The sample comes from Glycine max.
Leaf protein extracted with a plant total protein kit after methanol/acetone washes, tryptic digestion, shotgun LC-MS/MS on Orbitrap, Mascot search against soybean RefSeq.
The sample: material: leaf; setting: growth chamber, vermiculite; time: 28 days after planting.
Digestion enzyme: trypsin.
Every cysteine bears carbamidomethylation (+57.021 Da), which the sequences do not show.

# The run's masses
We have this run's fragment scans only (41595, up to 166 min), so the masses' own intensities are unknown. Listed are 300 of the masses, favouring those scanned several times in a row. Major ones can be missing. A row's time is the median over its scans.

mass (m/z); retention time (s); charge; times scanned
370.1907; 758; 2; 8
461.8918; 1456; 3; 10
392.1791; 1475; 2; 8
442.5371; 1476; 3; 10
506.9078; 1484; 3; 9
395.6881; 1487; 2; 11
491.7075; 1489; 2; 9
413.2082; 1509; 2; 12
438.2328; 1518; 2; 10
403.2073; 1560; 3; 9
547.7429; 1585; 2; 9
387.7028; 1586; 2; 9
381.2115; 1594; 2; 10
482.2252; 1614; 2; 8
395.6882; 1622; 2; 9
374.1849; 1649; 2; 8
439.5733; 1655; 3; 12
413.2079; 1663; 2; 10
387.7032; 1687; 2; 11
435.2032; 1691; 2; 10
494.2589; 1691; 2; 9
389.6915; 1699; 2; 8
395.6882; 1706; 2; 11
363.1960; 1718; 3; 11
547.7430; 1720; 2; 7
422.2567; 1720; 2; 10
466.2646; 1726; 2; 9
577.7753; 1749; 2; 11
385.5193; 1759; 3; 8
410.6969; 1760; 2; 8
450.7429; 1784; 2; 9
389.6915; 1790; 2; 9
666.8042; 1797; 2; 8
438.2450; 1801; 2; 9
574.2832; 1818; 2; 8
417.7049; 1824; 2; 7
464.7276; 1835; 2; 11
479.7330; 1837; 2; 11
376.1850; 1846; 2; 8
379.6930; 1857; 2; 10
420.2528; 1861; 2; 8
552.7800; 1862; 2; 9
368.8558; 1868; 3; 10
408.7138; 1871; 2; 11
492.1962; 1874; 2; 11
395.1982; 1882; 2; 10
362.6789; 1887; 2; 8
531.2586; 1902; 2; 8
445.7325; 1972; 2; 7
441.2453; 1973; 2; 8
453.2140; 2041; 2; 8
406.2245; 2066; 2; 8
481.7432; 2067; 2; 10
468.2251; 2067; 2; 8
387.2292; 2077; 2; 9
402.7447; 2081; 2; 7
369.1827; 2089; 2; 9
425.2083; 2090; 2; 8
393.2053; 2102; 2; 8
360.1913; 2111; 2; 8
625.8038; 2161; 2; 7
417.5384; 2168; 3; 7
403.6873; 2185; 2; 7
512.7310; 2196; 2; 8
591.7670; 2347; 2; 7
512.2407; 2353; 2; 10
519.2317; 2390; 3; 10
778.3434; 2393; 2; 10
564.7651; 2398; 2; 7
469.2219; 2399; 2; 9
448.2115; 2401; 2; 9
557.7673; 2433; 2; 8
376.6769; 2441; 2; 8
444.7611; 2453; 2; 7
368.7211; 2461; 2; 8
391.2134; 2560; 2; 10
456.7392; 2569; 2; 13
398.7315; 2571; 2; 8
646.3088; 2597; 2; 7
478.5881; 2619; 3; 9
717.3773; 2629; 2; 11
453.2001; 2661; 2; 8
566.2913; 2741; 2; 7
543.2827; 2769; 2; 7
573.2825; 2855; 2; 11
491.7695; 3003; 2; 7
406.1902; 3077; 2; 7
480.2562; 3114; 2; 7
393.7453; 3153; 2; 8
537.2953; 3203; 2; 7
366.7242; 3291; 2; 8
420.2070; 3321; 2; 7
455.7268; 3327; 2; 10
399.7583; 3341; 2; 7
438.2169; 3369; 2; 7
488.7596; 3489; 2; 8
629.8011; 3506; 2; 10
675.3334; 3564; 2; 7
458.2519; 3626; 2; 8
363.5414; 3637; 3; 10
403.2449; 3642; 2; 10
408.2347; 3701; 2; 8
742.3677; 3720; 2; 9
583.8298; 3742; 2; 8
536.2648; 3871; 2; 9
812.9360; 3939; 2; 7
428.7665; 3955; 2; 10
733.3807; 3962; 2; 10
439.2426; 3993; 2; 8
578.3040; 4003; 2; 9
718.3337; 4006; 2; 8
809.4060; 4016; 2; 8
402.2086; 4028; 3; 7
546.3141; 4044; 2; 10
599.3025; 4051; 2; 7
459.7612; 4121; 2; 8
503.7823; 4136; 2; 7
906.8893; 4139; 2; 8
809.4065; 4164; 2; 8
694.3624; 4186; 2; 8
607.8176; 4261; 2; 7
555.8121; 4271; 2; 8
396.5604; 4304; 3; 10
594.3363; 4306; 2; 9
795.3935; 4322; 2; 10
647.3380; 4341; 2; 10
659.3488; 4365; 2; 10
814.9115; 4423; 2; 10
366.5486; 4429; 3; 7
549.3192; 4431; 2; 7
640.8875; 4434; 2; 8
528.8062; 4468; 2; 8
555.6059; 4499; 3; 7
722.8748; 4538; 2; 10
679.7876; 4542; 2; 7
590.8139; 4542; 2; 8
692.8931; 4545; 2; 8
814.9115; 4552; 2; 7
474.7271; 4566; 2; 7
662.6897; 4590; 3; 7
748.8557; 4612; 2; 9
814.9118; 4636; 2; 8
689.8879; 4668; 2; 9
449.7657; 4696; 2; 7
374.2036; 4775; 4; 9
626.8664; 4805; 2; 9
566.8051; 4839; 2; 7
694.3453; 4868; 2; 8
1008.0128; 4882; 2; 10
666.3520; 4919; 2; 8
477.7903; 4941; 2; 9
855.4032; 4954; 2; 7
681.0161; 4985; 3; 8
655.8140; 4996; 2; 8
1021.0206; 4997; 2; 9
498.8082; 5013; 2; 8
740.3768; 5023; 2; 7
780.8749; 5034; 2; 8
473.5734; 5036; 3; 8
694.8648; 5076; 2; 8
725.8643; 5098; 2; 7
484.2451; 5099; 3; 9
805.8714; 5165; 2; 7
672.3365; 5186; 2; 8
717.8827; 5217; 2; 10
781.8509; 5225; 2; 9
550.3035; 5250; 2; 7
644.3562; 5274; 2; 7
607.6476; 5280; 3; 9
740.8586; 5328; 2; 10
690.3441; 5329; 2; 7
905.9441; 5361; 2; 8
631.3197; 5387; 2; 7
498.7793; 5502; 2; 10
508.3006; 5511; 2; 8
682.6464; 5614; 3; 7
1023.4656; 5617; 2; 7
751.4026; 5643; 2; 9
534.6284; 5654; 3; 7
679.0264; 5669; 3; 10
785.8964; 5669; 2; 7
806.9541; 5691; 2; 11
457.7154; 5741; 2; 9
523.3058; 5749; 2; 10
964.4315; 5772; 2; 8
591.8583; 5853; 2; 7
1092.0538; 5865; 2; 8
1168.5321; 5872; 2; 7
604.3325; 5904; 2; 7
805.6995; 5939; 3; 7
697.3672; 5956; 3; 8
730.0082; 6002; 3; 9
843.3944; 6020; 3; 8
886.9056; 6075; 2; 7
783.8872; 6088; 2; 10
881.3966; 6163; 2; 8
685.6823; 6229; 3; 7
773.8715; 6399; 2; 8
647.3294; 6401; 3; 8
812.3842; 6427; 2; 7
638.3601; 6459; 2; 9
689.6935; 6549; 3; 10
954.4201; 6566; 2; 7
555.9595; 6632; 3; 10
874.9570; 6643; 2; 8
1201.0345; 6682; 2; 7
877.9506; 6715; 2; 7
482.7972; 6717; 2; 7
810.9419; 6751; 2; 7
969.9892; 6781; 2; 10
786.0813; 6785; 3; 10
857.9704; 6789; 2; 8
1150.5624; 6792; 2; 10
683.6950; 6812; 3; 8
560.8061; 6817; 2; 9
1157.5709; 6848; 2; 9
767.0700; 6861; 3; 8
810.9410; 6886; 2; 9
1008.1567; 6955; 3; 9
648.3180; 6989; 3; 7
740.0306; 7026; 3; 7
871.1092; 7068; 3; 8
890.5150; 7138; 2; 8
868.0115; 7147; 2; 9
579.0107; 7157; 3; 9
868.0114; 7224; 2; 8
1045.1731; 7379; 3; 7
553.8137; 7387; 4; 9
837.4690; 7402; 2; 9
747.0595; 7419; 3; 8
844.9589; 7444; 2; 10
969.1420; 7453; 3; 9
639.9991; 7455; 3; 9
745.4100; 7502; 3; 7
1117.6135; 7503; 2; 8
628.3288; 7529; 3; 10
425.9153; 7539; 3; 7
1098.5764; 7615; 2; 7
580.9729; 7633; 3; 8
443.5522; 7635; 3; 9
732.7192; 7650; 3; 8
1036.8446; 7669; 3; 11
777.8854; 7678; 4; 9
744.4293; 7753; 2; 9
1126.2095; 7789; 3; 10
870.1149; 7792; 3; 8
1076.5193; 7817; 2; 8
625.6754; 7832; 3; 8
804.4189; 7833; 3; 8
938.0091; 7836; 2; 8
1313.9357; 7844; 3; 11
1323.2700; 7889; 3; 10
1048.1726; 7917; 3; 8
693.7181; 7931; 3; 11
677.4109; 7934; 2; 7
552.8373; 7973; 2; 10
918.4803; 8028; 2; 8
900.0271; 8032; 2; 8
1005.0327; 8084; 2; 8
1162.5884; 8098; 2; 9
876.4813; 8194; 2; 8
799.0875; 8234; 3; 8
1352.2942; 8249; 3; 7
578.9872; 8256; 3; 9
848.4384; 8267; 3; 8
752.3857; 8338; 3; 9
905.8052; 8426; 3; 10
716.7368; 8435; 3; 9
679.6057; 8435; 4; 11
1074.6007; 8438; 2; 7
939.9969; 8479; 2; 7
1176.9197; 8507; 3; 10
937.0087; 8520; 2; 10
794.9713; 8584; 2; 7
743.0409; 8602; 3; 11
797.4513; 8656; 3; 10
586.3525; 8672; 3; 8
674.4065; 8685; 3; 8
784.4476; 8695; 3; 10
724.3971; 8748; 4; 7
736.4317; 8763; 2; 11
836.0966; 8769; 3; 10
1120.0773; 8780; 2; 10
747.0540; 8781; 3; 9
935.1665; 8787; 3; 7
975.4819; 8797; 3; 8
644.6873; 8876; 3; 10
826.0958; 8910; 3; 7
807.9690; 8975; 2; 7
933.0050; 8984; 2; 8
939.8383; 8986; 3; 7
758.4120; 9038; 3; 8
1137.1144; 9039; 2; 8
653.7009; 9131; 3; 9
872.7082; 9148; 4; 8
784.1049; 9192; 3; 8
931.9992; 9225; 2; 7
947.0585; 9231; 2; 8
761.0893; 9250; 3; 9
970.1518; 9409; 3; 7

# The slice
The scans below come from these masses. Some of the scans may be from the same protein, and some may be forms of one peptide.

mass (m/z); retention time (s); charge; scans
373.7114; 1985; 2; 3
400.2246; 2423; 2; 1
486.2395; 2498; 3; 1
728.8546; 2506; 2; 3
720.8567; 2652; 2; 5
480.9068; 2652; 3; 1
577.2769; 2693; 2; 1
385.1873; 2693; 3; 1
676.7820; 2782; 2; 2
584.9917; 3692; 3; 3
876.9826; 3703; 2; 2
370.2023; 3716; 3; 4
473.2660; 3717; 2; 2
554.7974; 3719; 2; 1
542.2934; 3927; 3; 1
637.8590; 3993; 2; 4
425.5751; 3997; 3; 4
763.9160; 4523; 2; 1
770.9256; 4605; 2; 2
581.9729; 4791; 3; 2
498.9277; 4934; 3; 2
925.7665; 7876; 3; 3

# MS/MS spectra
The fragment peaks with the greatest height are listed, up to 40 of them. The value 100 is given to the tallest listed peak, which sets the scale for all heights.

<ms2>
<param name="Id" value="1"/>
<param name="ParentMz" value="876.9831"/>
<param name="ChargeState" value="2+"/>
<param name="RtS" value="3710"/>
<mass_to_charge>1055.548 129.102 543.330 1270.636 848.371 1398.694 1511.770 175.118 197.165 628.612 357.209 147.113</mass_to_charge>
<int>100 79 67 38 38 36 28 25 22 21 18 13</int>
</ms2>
Assignments: 175.118 [y(1) +R]; 543.330 [y(5)]; 1055.548 [y(10)]; 1270.636 [y(12) +TN]; 1398.694 [y(14) +GA]; 1511.770 [y(15) +I]
Assignment: KIIGATNPAQSEPGTIR
Conf.: probable
Runners-up: none found
From: Nucleoside diphosphate kinase 1 (Q39839)

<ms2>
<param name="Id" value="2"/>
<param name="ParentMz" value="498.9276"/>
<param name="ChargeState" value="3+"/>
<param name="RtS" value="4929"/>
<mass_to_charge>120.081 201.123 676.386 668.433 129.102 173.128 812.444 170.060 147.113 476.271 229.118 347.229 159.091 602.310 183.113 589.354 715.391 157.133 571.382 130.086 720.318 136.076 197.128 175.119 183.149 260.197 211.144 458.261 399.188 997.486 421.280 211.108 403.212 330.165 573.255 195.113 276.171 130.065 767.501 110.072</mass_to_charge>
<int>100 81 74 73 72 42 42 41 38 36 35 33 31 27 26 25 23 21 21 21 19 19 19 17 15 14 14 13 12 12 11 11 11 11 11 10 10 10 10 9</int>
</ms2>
Assignments: 147.113 [y(1) +K]; 260.197 [y(2) +L]; 347.229 [y(3) +S]; 476.271 [y(4) +E]; 589.354 [y(5) +L]; 676.386 [y(6) +S]; 276.171 [b(2) +FK]; 720.318 [b(6)]; 129.102 [y(1)-H2O]; 130.086 [y(1)-NH3]; 458.261 [y(4)-H2O]; 330.165 [int(SLE)]; 120.081 [imm. F]
Assignment: FKEGEEVSLESLK
Conf.: secure
Runners-up: none found
From: Large ribosomal subunit protein uL15/eL18 domain-containing protein (LOC100306183, C6SYC0)

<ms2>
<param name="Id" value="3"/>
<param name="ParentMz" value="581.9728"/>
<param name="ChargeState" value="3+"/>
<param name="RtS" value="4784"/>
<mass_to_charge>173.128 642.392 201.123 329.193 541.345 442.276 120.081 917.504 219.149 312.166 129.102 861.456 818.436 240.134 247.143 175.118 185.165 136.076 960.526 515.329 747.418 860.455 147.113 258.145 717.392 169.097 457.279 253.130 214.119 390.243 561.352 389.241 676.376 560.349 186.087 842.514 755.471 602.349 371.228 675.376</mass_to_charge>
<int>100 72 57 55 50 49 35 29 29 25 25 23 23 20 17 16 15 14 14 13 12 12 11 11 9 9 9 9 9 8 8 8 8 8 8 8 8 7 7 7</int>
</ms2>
Assignments: 175.118 [y(1) +R]; 329.193 [y(3) +PG]; 442.276 [y(4) +L]; 541.345 [y(5) +V]; 642.392 [y(6) +T]; 755.471 [y(7) +L]; 842.514 [y(8) +S]; 258.145 [b(2) +EK]; 371.228 [b(3) +L]; 312.166 [y(3)-NH3]; 240.134 [b(2)-H2O]
Assignment: EKLENAGCSLTVLPGR
Conf.: secure
Runners-up: none found
From: Large ribosomal subunit protein uL15/eL18 domain-containing protein (LOC100306183, C6SYC0)

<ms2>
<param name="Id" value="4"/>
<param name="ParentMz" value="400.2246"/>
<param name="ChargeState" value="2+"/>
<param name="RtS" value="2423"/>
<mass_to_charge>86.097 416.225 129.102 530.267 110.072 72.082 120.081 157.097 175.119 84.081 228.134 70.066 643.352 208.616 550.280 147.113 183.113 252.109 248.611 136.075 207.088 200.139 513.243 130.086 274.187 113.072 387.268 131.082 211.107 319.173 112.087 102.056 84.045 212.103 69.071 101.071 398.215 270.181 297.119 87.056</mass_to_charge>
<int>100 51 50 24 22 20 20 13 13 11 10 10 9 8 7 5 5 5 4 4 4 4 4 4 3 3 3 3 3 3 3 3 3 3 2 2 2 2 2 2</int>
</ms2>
Assignments: 175.119 [y(1) +R]; 319.173 [y(3) +SG]; 416.225 [y(4) +P]; 208.616 [y(4)^2]; 530.267 [y(5) +N]; 643.352 [y(6) +I]; 157.097 [b(2) +GV]; 270.181 [b(3) +I]; 398.215 [y(4)-H2O]; 513.243 [y(5)-NH3]; 129.102 [a(2)]; 200.139 [int(IN-CO)]; 212.103 [int(NP)]; 228.134 [int(IN)]; 70.066 [imm. P]; 72.082 [imm. V]; 86.097 [imm. L/I]; 87.056 [imm. N]; 112.087 [imm. R-NH3]
Assignment: GVINPSGR
Conf.: secure
Runners-up: none found
From: Large ribosomal subunit protein uL15/eL18 domain-containing protein (LOC100306183, C6SYC0)

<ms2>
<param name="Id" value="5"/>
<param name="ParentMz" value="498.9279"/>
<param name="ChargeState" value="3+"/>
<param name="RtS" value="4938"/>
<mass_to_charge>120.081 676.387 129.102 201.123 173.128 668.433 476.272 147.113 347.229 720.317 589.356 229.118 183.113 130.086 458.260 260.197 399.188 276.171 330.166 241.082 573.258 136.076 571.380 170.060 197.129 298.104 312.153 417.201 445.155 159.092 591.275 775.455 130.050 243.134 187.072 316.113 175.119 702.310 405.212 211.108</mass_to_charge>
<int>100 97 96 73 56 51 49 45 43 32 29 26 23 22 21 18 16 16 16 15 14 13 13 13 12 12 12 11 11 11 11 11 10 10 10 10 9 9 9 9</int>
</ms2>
Same precursor as scan 2 and at about the same time. Shared peaks include scan 2's b(2), b(6), y(1), y(2), y(3), y(4), y(5) and y(6).
Assignments: 147.113 [y(1) +K]; 260.197 [y(2) +L]; 347.229 [y(3) +S]; 476.272 [y(4) +E]; 589.356 [y(5) +L]; 676.387 [y(6) +S]; 775.455 [y(7) +V]; 276.171 [b(2) +FK]; 405.212 [b(3) +E]; 591.275 [b(5) +GE]; 720.317 [b(6) +E]; 129.102 [y(1)-H2O]; 130.086 [y(1)-NH3]; 458.260 [y(4)-H2O]; 702.310 [b(6)-H2O]; 173.128 [int(SL-CO)]; 183.113 [int(SL-H2O)]; 187.072 [int(EG)]; 201.123 [int(SL)]; 211.108 [int(EV-H2O)]; 229.118 [int(EV)]; 243.134 [int(LE)]; 298.104 [int(EGE-H2O)]; 312.153 [int(SLE-H2O)]; 316.113 [int(EGE)]; 330.166 [int(SLE)]; 445.155 [int(EGEE)]; 120.081 [imm. F]
Assignment: FKEGEEVSLESLK
Conf.: secure
Runners-up: none found
From: Large ribosomal subunit protein uL15/eL18 domain-containing protein (LOC100306183, C6SYC0)

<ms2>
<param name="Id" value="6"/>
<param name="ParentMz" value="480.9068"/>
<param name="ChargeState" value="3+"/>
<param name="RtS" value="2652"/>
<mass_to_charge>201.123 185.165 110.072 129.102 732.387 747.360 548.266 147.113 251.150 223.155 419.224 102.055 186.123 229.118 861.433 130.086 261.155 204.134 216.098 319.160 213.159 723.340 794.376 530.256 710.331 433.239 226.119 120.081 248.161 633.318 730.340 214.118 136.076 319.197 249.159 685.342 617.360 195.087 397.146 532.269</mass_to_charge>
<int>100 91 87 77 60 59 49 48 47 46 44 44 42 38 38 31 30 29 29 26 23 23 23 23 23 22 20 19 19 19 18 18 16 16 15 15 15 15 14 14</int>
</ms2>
Assignments: 147.113 [y(1) +K]; 261.155 [y(2) +N]; 419.224 [y(4) +SA]; 548.266 [y(5) +E]; 214.118 [b(2) +NV]; 723.340 [b(7)]; 794.376 [b(8) +A]; 129.102 [y(1)-H2O]; 130.086 [y(1)-NH3]; 530.256 [y(5)-H2O]; 186.123 [a(2)]; 397.146 [int(HGSD)]; 102.055 [imm. E]; 110.072 [imm. H]
Assignment: NVIHGSDAVESANK
Conf.: secure
Runners-up: none found
From: Nucleoside diphosphate kinase 1 (Q39839)

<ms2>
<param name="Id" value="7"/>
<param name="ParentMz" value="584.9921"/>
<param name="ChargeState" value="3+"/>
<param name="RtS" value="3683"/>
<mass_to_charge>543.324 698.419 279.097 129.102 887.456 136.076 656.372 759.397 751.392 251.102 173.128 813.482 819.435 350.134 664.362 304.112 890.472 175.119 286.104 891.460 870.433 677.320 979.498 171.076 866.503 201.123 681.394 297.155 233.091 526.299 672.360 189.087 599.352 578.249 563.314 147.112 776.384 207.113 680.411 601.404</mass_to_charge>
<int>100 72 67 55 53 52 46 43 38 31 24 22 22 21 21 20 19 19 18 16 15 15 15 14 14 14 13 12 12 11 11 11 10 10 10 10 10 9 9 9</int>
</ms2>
Assignments: 175.119 [y(1) +R]; 543.324 [y(5)]; 672.360 [y(6) +E]; 759.397 [y(7) +S]; 887.456 [y(8) +Q]; 698.419 [b(7)]; 866.503 [b(9) +PA]; 526.299 [y(5)-NH3]; 870.433 [y(8)-NH3]; 680.411 [b(7)-H2O]; 681.394 [b(7)-NH3]; 297.155 [int(PAQ)]
Assignment: KIIGATNPAQSEPGTIR
Conf.: probable
Runners-up: none found
From: Nucleoside diphosphate kinase 1 (Q39839)
Probable second peptide in the scan: YDAYGGGPAGLK [z=2] - 147.112 [y(1)]; 279.097 [b(2)]; 350.134 [b(3)]; 599.352 [y(7)]; 656.372 [y(8)]; 819.435 [y(9)]; 890.472 [y(10)]

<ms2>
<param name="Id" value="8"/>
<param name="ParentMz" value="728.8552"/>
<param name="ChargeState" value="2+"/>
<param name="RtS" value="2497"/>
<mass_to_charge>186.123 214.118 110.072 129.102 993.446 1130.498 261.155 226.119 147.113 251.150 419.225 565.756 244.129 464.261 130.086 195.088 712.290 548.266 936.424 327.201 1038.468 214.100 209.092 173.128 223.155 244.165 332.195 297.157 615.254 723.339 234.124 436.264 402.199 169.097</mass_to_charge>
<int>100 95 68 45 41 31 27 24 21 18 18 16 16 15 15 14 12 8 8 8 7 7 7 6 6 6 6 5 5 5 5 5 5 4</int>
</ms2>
Assignments: 147.113 [y(1) +K]; 261.155 [y(2) +N]; 332.195 [y(3) +A]; 419.225 [y(4) +S]; 548.266 [y(5) +E]; 936.424 [y(9)]; 993.446 [y(10) +G]; 1130.498 [y(11) +H]; 565.756 [y(11)^2]; 214.118 [b(2) +NV]; 327.201 [b(3) +I]; 464.261 [b(4) +H]; 723.339 [b(7) +GSD]; 129.102 [y(1)-H2O]; 130.086 [y(1)-NH3]; 244.129 [y(2)-NH3]; 402.199 [y(4)-NH3]; 186.123 [a(2)]; 436.264 [a(4)]; 195.088 [int(HG)]; 223.155 [int(IH-CO)]; 251.150 [int(IH)]; 110.072 [imm. H]
Assignment: NVIHGSDSVESANK
Conf.: secure
Runners-up: none found
From: a variant or close relative of Nucleoside diphosphate kinase 1 (Q39839)

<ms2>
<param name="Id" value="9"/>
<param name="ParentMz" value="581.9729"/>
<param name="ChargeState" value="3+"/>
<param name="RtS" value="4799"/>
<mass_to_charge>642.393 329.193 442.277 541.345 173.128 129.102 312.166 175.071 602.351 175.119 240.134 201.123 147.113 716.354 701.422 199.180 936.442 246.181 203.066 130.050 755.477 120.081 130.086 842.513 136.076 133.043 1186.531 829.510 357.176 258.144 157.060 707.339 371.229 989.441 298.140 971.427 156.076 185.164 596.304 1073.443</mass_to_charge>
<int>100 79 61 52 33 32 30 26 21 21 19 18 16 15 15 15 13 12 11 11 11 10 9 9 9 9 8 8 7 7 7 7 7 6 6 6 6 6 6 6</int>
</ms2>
The same precursor as scan 3 and at about the same time. The peaks in common include that scan's b(3), y(1), y(3), y(4), y(5), y(6), y(7) and y(8).
Assignments: 175.119 [y(1) +R]; 329.193 [y(3) +PG]; 442.277 [y(4) +L]; 541.345 [y(5) +V]; 642.393 [y(6) +T]; 755.477 [y(7) +L]; 842.513 [y(8) +S]; 258.144 [b(2) +EK]; 371.229 [b(3) +L]; 989.441 [b(9)]; 312.166 [y(3)-NH3]; 240.134 [b(2)-H2O]; 596.304 [b(5)-H2O]; 971.427 [b(9)-H2O]; 1186.531 [b(11)-NH3]; 173.128 [int(SL-CO)]; 201.123 [int(SL)]; 357.176 [int(LEN)]; 133.043 [imm. C(cam)]
Assignment: EKLENAGCSLTVLPGR
Conf.: secure
Runners-up: none found
From: Large ribosomal subunit protein uL15/eL18 domain-containing protein (LOC100306183, C6SYC0)

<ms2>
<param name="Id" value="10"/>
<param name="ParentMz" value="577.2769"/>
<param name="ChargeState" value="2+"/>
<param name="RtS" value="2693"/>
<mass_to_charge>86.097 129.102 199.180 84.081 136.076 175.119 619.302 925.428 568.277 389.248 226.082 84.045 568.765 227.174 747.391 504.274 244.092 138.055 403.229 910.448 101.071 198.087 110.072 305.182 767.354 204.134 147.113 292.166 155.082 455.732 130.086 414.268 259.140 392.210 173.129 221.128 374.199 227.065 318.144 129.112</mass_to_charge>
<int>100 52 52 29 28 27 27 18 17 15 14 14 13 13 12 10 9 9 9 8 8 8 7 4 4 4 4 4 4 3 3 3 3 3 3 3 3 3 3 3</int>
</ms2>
Assignments: 175.119 [y(1) +R]; 389.248 [y(3) +IT]; 504.274 [y(4) +D]; 619.302 [y(5) +D]; 747.391 [y(6) +K]; 374.199 [y(6)^2]; 910.448 [y(7) +Y]; 455.732 [y(7)^2]; 244.092 [b(2) +QD]; 259.140 [y(2)-NH3]; 226.082 [b(2)-H2O]; 227.065 [b(2)-NH3]; 101.071 [a(1)]; 568.277 [prec-H2O^2]; 568.765 [prec-NH3^2]; 292.166 [int(YK)]; 84.045 [imm. Q-NH3]; 84.081 [imm. K-NH3]; 86.097 [imm. L/I]; 129.112 [imm. R]; 136.076 [imm. Y]
Assignment: QDYKDDITR
Conf.: secure
Runners-up: none found
From: Proteasome subunit alpha type (LOC100802854, A0A0R0LAF9)

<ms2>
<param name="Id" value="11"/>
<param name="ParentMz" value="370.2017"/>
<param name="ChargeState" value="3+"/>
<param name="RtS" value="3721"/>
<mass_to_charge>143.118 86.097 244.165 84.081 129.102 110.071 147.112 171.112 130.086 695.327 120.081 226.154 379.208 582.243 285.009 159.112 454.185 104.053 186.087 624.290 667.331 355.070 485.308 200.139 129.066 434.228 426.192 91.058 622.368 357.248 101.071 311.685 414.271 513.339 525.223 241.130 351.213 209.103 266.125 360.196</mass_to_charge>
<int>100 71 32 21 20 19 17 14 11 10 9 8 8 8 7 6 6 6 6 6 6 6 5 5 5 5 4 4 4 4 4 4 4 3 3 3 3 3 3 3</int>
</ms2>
Assignments: 147.112 [y(1) +K]; 244.165 [y(2) +P]; 357.248 [y(3) +L]; 414.271 [y(4) +G]; 485.308 [y(5) +A]; 622.368 [y(6) +H]; 311.685 [y(6)^2]; 434.228 [y(9)^2 +GGM]; 171.112 [b(2) +GI]; 624.290 [b(7)]; 695.327 [b(8) +A]; 129.102 [y(1)-H2O]; 130.086 [y(1)-NH3]; 226.154 [y(2)-H2O]; 143.118 [a(2)]; 667.331 [a(8)]; 101.071 [int(AG-CO)]; 129.066 [int(AG)]; 186.087 [int(AGG)]; 209.103 [int(HA)]; 266.125 [int(HAG)]; 379.208 [int(HAGL)]; 84.081 [imm. K-NH3]; 86.097 [imm. L/I]; 104.053 [imm. M]; 110.071 [imm. H]
Assignment: GIAGGMHAGLPK
Conf.: secure
Runners-up: none found
From: Large ribosomal subunit protein uL15/eL18 domain-containing protein (LOC100306183, C6SYC0)

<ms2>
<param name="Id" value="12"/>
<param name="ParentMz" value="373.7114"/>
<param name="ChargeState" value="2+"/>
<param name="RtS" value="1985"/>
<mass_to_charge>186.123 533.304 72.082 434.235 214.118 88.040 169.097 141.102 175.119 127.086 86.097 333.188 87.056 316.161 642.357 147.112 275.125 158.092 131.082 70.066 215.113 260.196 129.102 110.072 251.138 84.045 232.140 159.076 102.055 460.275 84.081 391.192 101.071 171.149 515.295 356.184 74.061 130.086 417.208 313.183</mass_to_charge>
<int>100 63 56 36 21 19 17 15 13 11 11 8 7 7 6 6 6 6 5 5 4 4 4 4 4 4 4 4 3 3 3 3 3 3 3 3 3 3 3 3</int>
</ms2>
Assignments: 175.119 [y(1) +R]; 232.140 [y(2) +G]; 333.188 [y(3) +T]; 434.235 [y(4) +T]; 533.304 [y(5) +V]; 214.118 [b(2) +NV]; 313.183 [b(3) +V]; 158.092 [y(1)-NH3]; 215.113 [y(2)-NH3]; 316.161 [y(3)-NH3]; 417.208 [y(4)-NH3]; 515.295 [y(5)-H2O]; 87.056 [a(1)]; 186.123 [a(2)]; 131.082 [int(TG-CO)]; 159.076 [int(TG)]; 72.082 [imm. V]; 74.061 [imm. T]
Assignment: NVVTTGR
Conf.: secure
Runners-up: none found
From: Nucleoside diphosphate kinase 1 (Q39839)

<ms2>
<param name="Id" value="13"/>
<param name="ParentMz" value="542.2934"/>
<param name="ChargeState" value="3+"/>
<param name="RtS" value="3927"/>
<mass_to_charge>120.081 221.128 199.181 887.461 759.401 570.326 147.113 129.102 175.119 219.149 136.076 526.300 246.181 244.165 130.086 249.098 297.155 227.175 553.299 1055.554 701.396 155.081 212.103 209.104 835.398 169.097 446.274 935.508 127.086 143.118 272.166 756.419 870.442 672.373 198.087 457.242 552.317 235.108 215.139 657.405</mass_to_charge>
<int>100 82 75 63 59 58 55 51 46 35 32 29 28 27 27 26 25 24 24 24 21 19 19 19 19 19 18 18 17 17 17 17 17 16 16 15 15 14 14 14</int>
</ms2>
Against scan 7, this peptide measures about 128.10 Da lighter. The peaks in common include that scan's y(1), y(6), y(7) and y(8). Moved by the same mass: scan 7's b(7) to 570.326 (b(6) here).
Assignments: 175.119 [y(1) +R]; 446.274 [y(4) +GTI]; 272.166 [y(5)^2 +P]; 672.373 [y(6) +E]; 759.401 [y(7) +S]; 887.461 [y(8) +Q]; 1055.554 [y(10) +PA]; 227.175 [b(2) +II]; 570.326 [b(6)]; 526.300 [y(5)-NH3]; 870.442 [y(8)-NH3]; 552.317 [b(6)-H2O]; 553.299 [b(6)-NH3]; 199.181 [a(2)]; 127.086 [int(PG-CO)]; 155.081 [int(PG)]; 169.097 [int(PA)]; 212.103 [int(NP)]; 215.139 [int(TI)]; 297.155 [int(PAQ)]
Assignment: IIGATNPAQSEPGTIR
Conf.: secure
Runners-up: none found
From: Nucleoside diphosphate kinase 1 (Q39839)

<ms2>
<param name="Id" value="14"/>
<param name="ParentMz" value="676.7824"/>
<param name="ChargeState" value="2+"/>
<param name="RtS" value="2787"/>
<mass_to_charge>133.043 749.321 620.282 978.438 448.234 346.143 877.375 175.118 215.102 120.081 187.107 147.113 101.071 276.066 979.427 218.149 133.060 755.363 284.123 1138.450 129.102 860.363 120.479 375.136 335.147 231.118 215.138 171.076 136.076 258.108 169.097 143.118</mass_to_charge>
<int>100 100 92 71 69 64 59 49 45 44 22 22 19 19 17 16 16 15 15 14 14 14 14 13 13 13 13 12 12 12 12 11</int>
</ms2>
Assignments: 175.118 [y(1) +R]; 335.147 [y(2) +C]; 448.234 [y(3) +L]; 620.282 [y(5) +GD]; 749.321 [y(6) +E]; 877.375 [y(7) +Q]; 978.438 [y(8) +T]; 1138.450 [y(9) +C]; 215.102 [b(2) +VD]; 375.136 [b(3) +C]; 860.363 [y(7)-NH3]; 187.107 [a(2)]; 258.108 [int(QE)]; 276.066 [int(DC)]; 101.071 [imm. Q]; 133.043 [imm. C(cam)]
Assignment: VDCTQEGDLCR
Conf.: secure
Runners-up: none found
From: Thioredoxin domain-containing protein (LOC100793435, I1KEH2)

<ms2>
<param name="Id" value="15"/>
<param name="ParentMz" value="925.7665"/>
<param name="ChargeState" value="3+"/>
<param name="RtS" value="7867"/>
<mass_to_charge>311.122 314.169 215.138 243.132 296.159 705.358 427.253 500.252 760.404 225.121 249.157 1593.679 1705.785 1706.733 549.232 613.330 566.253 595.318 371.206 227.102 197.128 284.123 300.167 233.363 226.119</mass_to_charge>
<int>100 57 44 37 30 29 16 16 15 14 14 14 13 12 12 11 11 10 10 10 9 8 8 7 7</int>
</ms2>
Assignments: 311.122 [y(2) +YE]; 243.132 [b(2) +EI]; 314.169 [b(3) +A]; 427.253 [b(4) +L]; 613.330 [b(5) +W]; 760.404 [b(6) +F]; 225.121 [b(2)-H2O]; 296.159 [b(3)-H2O]; 595.318 [b(5)-H2O]; 215.138 [a(2)]; 226.119 [int(GPA)]; 227.102 [int(PE)]; 284.123 [int(PEG)]; 300.167 [int(LW)]; 371.206 [int(ALW)]; 566.253 [int(PEGPAN)]
Assignment: EIALWFPEGPANWQSSQHSWIYE
Conf.: probable
Runners-up: none found
From: a variant or close relative of Nucleoside diphosphate kinase 1 (Q39839)

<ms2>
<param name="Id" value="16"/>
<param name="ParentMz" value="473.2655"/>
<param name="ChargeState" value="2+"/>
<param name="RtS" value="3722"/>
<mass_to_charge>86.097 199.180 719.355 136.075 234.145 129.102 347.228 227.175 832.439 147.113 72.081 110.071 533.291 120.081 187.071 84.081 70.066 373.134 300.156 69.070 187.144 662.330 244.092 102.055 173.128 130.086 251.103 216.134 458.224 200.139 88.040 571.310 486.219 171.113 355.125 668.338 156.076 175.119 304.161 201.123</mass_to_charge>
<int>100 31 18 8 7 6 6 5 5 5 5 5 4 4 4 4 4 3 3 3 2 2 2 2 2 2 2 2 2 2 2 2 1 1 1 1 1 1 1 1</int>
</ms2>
Assignments: 147.113 [y(1) +K]; 234.145 [y(2) +S]; 347.228 [y(3) +L]; 533.291 [y(5) +GE]; 662.330 [y(6) +E]; 719.355 [y(7) +G]; 832.439 [y(8) +L]; 227.175 [b(2) +IL]; 129.102 [y(1)-H2O]; 130.086 [y(1)-NH3]; 216.134 [y(2)-H2O]; 199.180 [a(2)]; 171.113 [int(LG)]; 173.128 [int(LS-CO)]; 187.071 [int(GE)]; 201.123 [int(LS)]; 244.092 [int(GEG)]; 300.156 [int(LGE)]; 373.134 [int(GEGE)]; 84.081 [imm. K-NH3]; 86.097 [imm. L/I]; 102.055 [imm. E]
Assignment: ILGEGELSK
Conf.: secure
Runners-up: none found
From: Large ribosomal subunit protein uL15/eL18 domain-containing protein (LOC100306183, C6SYC0)

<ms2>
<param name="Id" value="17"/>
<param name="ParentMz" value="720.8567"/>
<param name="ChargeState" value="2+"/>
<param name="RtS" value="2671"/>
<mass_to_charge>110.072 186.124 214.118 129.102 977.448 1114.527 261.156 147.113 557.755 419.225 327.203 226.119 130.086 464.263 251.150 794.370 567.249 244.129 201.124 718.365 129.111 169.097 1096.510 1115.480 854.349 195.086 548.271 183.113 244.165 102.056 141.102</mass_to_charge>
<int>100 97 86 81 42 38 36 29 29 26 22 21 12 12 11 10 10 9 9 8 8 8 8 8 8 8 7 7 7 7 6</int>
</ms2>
Same neutral mass as scan 6, at another charge and at about the same time. The peaks in common include that scan's b(2), b(8), y(1), y(2), y(4) and y(5).
Assignments: 147.113 [y(1) +K]; 261.156 [y(2) +N]; 419.225 [y(4) +SA]; 548.271 [y(5) +E]; 718.365 [y(7) +AV]; 977.448 [y(10) +GSD]; 1114.527 [y(11) +H]; 557.755 [y(11)^2]; 214.118 [b(2) +NV]; 327.203 [b(3) +I]; 464.263 [b(4) +H]; 794.370 [b(8)]; 129.102 [y(1)-H2O]; 130.086 [y(1)-NH3]; 244.129 [y(2)-NH3]; 1096.510 [y(11)-H2O]; 186.124 [a(2)]; 195.086 [int(HG)]; 251.150 [int(IH)]; 102.056 [imm. E]; 110.072 [imm. H]
Assignment: NVIHGSDAVESANK
Conf.: secure
Runners-up: none found
From: Nucleoside diphosphate kinase 1 (Q39839)

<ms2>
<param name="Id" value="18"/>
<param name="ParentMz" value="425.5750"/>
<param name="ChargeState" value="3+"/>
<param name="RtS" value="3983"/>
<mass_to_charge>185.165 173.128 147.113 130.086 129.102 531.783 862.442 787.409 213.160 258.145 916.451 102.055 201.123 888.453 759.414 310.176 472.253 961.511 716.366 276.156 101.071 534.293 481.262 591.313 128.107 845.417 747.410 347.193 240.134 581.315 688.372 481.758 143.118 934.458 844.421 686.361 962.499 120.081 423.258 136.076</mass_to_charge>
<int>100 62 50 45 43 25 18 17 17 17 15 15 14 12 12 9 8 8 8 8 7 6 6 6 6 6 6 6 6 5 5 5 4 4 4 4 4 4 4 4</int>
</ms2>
Assignments: 147.113 [y(1) +K]; 276.156 [y(2) +E]; 347.193 [y(3) +A]; 591.313 [y(5) +PF]; 747.410 [y(6) +R]; 862.442 [y(7) +D]; 961.511 [y(8) +V]; 481.262 [y(8)^2]; 531.783 [y(9)^2 +T]; 581.315 [y(10)^2 +V]; 213.160 [b(2) +LV]; 129.102 [y(1)-H2O]; 130.086 [y(1)-NH3]; 258.145 [y(2)-H2O]; 845.417 [y(7)-NH3]; 472.253 [y(8)-H2O^2]; 185.165 [a(2)]; 173.128 [int(VT-CO)]; 201.123 [int(VT)]; 102.055 [imm. E]; 120.081 [imm. F]
Assignment: LVTVDRPFAEK
Conf.: secure
Runners-up: none found
From: Nucleoside diphosphate kinase 1 (Q39839)

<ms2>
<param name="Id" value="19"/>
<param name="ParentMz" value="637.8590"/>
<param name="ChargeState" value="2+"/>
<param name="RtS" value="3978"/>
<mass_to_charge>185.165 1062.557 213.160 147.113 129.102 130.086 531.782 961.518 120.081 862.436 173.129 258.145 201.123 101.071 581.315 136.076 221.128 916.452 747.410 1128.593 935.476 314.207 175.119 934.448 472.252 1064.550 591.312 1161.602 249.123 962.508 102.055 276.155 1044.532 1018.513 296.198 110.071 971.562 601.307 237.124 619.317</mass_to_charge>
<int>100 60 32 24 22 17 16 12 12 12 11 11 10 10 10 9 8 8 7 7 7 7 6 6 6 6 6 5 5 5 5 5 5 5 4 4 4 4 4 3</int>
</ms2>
Same neutral mass as scan 18, in a different charge state and at about the same time. The peaks in common include scan 18's b(2), y(1), y(2), y(5), y(6), y(7), y(9)^2 and y(10)^2.
Assignments: 147.113 [y(1) +K]; 276.155 [y(2) +E]; 591.312 [y(5) +PFA]; 747.410 [y(6) +R]; 862.436 [y(7) +D]; 1062.557 [y(9) +TV]; 531.782 [y(9)^2]; 581.315 [y(10)^2 +V]; 213.160 [b(2) +LV]; 314.207 [b(3) +T]; 1128.593 [b(10)]; 129.102 [y(1)-H2O]; 130.086 [y(1)-NH3]; 258.145 [y(2)-H2O]; 472.252 [y(8)-H2O^2]; 296.198 [b(3)-H2O]; 185.165 [a(2)]; 173.129 [int(VT-CO)]; 201.123 [int(VT)]; 102.055 [imm. E]; 120.081 [imm. F]
Assignment: LVTVDRPFAEK
Conf.: secure
Runners-up: none found
From: Nucleoside diphosphate kinase 1 (Q39839)

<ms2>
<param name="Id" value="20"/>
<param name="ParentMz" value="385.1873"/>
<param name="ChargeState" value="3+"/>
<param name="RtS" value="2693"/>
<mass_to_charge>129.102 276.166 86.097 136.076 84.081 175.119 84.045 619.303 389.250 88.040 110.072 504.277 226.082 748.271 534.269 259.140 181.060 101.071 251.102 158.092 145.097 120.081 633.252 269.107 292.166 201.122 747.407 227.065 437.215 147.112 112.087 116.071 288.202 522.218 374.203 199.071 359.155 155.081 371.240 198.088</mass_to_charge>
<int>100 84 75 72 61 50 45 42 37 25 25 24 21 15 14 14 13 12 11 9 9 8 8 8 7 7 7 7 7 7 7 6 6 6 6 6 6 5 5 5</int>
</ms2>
Same neutral mass as scan 10, at another charge and at about the same time. The peaks in common include scan 10's y(1), y(3), y(4), y(5) and y(6)^2.
Assignments: 175.119 [y(1) +R]; 276.166 [y(2) +T]; 389.250 [y(3) +I]; 504.277 [y(4) +D]; 619.303 [y(5) +D]; 374.203 [y(6)^2 +K]; 158.092 [y(1)-NH3]; 259.140 [y(2)-NH3]; 371.240 [y(3)-H2O]; 226.082 [b(2)-H2O]; 227.065 [b(2)-NH3]; 633.252 [b(5)-NH3]; 748.271 [b(6)-NH3]; 101.071 [a(1)]; 292.166 [int(YK)]; 359.155 [int(KDD)]; 522.218 [int(DYKD)]; 84.045 [imm. Q-NH3]; 84.081 [imm. K-NH3]; 86.097 [imm. L/I]; 88.040 [imm. D]; 112.087 [imm. R-NH3]; 136.076 [imm. Y]
Assignment: QDYKDDITR
Conf.: secure
Runners-up: none found
From: Proteasome subunit alpha type (LOC100802854, A0A0R0LAF9)

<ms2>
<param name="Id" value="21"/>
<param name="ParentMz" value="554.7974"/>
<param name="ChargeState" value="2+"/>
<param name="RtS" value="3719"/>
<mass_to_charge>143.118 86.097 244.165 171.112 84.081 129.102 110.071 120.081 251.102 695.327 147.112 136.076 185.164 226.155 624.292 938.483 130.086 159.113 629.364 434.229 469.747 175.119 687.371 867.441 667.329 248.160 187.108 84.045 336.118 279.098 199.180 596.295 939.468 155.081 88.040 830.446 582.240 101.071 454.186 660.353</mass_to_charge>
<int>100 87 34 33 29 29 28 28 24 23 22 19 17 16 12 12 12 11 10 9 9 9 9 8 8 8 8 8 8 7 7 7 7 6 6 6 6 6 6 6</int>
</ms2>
The same neutral mass as scan 11, in a different charge state and at about the same time. Shared peaks include that scan's b(2), b(7), b(8), y(1), y(2) and y(9)^2.
Assignments: 147.112 [y(1) +K]; 244.165 [y(2) +P]; 867.441 [y(9)]; 434.229 [y(9)^2]; 938.483 [y(10) +A]; 469.747 [y(10)^2]; 171.112 [b(2) +GI]; 624.292 [b(7)]; 695.327 [b(8) +A]; 129.102 [y(1)-H2O]; 130.086 [y(1)-NH3]; 226.155 [y(2)-H2O]; 143.118 [a(2)]; 596.295 [a(7)]; 667.329 [a(8)]; 84.081 [imm. K-NH3]; 86.097 [imm. L/I]; 110.071 [imm. H]
Assignment: GIAGGMHAGLPK
Conf.: probable
Runners-up: none found
From: Large ribosomal subunit protein uL15/eL18 domain-containing protein (LOC100306183, C6SYC0)

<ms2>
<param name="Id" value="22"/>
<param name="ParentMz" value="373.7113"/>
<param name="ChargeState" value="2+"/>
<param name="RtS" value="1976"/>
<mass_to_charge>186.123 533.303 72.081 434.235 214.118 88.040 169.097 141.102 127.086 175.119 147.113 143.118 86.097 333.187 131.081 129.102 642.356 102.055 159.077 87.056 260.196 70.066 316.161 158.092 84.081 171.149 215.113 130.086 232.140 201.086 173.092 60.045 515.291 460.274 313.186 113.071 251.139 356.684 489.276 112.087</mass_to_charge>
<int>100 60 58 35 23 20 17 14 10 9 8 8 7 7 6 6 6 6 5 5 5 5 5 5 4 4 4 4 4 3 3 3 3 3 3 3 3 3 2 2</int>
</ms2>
The same precursor as scan 12 and at about the same time. Shared peaks include scan 12's b(2), b(3), y(1), y(2), y(3), y(4) and y(5).
Assignments: 175.119 [y(1) +R]; 232.140 [y(2) +G]; 333.187 [y(3) +T]; 434.235 [y(4) +T]; 533.303 [y(5) +V]; 214.118 [b(2) +NV]; 313.186 [b(3) +V]; 158.092 [y(1)-NH3]; 215.113 [y(2)-NH3]; 316.161 [y(3)-NH3]; 87.056 [a(1)]; 186.123 [a(2)]; 131.081 [int(TG-CO)]; 159.077 [int(TG)]; 72.081 [imm. V]; 112.087 [imm. R-NH3]
Assignment: NVVTTGR
Conf.: secure
Runners-up: none found
From: Nucleoside diphosphate kinase 1 (Q39839)

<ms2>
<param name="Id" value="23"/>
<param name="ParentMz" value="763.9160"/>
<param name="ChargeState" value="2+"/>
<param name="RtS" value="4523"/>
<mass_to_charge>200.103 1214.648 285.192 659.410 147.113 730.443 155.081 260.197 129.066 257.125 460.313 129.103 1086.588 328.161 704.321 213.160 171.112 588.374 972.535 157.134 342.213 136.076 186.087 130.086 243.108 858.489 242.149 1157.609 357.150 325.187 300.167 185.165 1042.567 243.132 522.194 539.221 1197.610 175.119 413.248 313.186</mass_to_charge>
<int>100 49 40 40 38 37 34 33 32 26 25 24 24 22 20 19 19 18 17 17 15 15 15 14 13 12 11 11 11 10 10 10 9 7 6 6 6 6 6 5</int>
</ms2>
Assignments: 147.113 [y(1) +K]; 260.197 [y(2) +L]; 460.313 [y(4) +SI]; 588.374 [y(5) +Q]; 659.410 [y(6) +A]; 730.443 [y(7) +A]; 1086.588 [y(10) +NNQ]; 1214.648 [y(12) +GA]; 129.066 [b(2) +AG]; 200.103 [b(3) +A]; 313.186 [b(4) +I]; 129.103 [y(1)-H2O]; 130.086 [y(1)-NH3]; 1197.610 [y(12)-NH3]; 285.192 [a(4)]; 171.112 [int(IG)]; 186.087 [int(AN)]; 242.149 [int(GAI)]; 243.108 [int(NQ)]; 357.150 [int(NNQ)]
Assignment: AGAIGANNQAAQSILK
Conf.: secure
Runners-up: none found
From: Proteasome subunit alpha type (LOC100802854, A0A0R0LAF9)

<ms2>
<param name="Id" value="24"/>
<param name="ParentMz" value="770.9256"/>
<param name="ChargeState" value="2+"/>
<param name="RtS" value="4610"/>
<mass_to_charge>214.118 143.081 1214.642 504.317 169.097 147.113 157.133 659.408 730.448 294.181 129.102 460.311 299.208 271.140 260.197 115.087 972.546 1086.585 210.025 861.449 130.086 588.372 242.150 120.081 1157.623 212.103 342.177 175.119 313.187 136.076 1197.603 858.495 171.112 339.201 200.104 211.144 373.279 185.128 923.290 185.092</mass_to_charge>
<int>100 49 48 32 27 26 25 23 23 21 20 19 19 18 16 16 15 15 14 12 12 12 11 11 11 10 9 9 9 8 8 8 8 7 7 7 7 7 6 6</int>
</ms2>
Assignments: 147.113 [y(1) +K]; 260.197 [y(2) +L]; 373.279 [y(3) +I]; 460.311 [y(4) +S]; 588.372 [y(5) +Q]; 659.408 [y(6) +A]; 730.448 [y(7) +A]; 858.495 [y(8) +Q]; 972.546 [y(9) +N]; 1086.585 [y(10) +N]; 1157.623 [y(11) +A]; 1214.642 [y(12) +G]; 143.081 [b(2) +AA]; 214.118 [b(3) +A]; 129.102 [y(1)-H2O]; 130.086 [y(1)-NH3]; 115.087 [a(2)]; 157.133 [int(AI-CO)]; 171.112 [int(IG)]; 185.128 [int(AI)]; 200.104 [int(QA)]; 242.150 [int(AIG)]; 271.140 [int(QAA)]; 313.187 [int(AAIG)]
Assignment: AAAIGANNQAAQSILK
Conf.: secure
Runners-up: none found
From: a variant or close relative of Proteasome subunit alpha type (LOC100802854, A0A0R0LAF9)

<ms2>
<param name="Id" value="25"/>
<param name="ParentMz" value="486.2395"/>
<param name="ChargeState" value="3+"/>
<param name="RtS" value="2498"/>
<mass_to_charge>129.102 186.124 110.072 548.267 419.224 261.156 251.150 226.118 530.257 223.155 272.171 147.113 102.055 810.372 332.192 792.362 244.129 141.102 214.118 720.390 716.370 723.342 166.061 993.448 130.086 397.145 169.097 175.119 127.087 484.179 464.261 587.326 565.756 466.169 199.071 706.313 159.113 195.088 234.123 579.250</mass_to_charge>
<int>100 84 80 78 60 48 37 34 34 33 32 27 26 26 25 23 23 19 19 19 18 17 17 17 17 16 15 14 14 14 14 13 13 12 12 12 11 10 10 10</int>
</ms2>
Same neutral mass as scan 8, at another charge and at about the same time. Recurring here: that scan's b(7), y(1), y(2), y(3), y(4), y(5), y(10) and y(11)^2.
Assignments: 147.113 [y(1) +K]; 261.156 [y(2) +N]; 332.192 [y(3) +A]; 419.224 [y(4) +S]; 548.267 [y(5) +E]; 993.448 [y(10)]; 565.756 [y(11)^2 +H]; 214.118 [b(2) +NV]; 464.261 [b(4) +IH]; 723.342 [b(7) +GSD]; 810.372 [b(8) +S]; 129.102 [y(1)-H2O]; 130.086 [y(1)-NH3]; 244.129 [y(2)-NH3]; 530.257 [y(5)-H2O]; 706.313 [b(7)-NH3]; 792.362 [b(8)-H2O]; 186.124 [a(2)]; 195.088 [int(HG)]; 223.155 [int(IH-CO)]; 251.150 [int(IH)]; 397.145 [int(HGSD)]; 102.055 [imm. E]; 110.072 [imm. H]
Assignment: NVIHGSDSVESANK
Conf.: secure
Runners-up: none found
From: a variant or close relative of Nucleoside diphosphate kinase 1 (Q39839)

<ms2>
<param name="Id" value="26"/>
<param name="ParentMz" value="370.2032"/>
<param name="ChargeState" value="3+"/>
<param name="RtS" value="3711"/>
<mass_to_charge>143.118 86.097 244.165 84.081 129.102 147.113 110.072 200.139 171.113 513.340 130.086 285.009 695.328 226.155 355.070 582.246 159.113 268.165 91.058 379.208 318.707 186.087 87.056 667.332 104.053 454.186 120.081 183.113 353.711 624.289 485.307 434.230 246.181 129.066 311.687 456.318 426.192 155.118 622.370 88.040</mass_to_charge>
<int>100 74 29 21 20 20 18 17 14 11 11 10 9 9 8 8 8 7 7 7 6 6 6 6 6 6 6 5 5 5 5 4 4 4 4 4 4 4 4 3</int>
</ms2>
Same precursor as scan 11 and at about the same time. The peaks in common include scan 11's b(7), b(8), y(1), y(2), y(5), y(6), y(6)^2 and y(9)^2.
Assignments: 147.113 [y(1) +K]; 244.165 [y(2) +P]; 485.307 [y(5) +AGL]; 622.370 [y(6) +H]; 311.687 [y(6)^2]; 434.230 [y(9)^2 +GGM]; 171.113 [b(2) +GI]; 624.289 [b(7)]; 695.328 [b(8) +A]; 129.102 [y(1)-H2O]; 130.086 [y(1)-NH3]; 226.155 [y(2)-H2O]; 143.118 [a(2)]; 667.332 [a(8)]; 129.066 [int(AG)]; 186.087 [int(AGG)]; 268.165 [int(GLP)]; 379.208 [int(HAGL)]; 84.081 [imm. K-NH3]; 86.097 [imm. L/I]; 104.053 [imm. M]; 110.072 [imm. H]
Assignment: GIAGGMHAGLPK
Conf.: secure
Runners-up: none found
From: Large ribosomal subunit protein uL15/eL18 domain-containing protein (LOC100306183, C6SYC0)

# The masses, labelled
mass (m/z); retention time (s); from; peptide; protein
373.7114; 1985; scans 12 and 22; NVVTTGR; Nucleoside diphosphate kinase 1 (Q39839)
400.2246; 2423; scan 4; GVINPSGR; Large ribosomal subunit protein uL15/eL18 domain-containing protein (C6SYC0)
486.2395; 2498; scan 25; NVIHGSDSVESANK; a variant or close relative of Nucleoside diphosphate kinase 1 (Q39839)
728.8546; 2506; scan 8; NVIHGSDSVESANK; a variant or close relative of Nucleoside diphosphate kinase 1 (Q39839)
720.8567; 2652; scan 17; NVIHGSDAVESANK; Nucleoside diphosphate kinase 1 (Q39839)
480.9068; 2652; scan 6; NVIHGSDAVESANK; Nucleoside diphosphate kinase 1 (Q39839)
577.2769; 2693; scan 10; QDYKDDITR; Proteasome subunit alpha type (A0A0R0LAF9)
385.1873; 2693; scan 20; QDYKDDITR; Proteasome subunit alpha type (A0A0R0LAF9)
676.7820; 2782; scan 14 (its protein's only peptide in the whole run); VDCTQEGDLCR; Thioredoxin domain-containing protein (I1KEH2) (rests on one peptide)
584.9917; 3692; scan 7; KIIGATNPAQSEPGTIR; Nucleoside diphosphate kinase 1 (Q39839)
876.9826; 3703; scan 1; KIIGATNPAQSEPGTIR; Nucleoside diphosphate kinase 1 (Q39839)
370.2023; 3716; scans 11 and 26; GIAGGMHAGLPK; Large ribosomal subunit protein uL15/eL18 domain-containing protein (C6SYC0)
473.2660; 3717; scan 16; ILGEGELSK; Large ribosomal subunit protein uL15/eL18 domain-containing protein (C6SYC0)
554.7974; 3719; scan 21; GIAGGMHAGLPK; Large ribosomal subunit protein uL15/eL18 domain-containing protein (C6SYC0)
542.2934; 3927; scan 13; IIGATNPAQSEPGTIR; Nucleoside diphosphate kinase 1 (Q39839)
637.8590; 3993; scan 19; LVTVDRPFAEK; Nucleoside diphosphate kinase 1 (Q39839)
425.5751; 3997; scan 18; LVTVDRPFAEK; Nucleoside diphosphate kinase 1 (Q39839)
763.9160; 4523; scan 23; AGAIGANNQAAQSILK; Proteasome subunit alpha type (A0A0R0LAF9)
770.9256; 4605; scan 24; AAAIGANNQAAQSILK; a variant or close relative of Proteasome subunit alpha type (A0A0R0LAF9)
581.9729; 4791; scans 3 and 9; EKLENAGCSLTVLPGR; Large ribosomal subunit protein uL15/eL18 domain-containing protein (C6SYC0)
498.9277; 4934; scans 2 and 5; FKEGEEVSLESLK; Large ribosomal subunit protein uL15/eL18 domain-containing protein (C6SYC0)
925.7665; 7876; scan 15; EIALWFPEGPANWQSSQHSWIYE; a variant or close relative of Nucleoside diphosphate kinase 1 (Q39839)

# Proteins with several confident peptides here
- Scans 1, 6, 7, 8, 12, 13, 15, 17, 18, 19, 22 and 25: 7 peptides of Nucleoside diphosphate kinase 1 (Q39839) or of its close relatives.
- Scans 2, 3, 4, 5, 9, 11, 16, 21 and 26: 5 peptides of Large ribosomal subunit protein uL15/eL18 domain-containing protein (LOC100306183, C6SYC0). These scans cover residues 130-141, 155-167, 170-177, 185-193 and 208-223 of its 256 residues.
- Scans 10, 20, 23 and 24: 3 peptides of Proteasome subunit alpha type (LOC100802854, A0A0R0LAF9) or of its close relatives.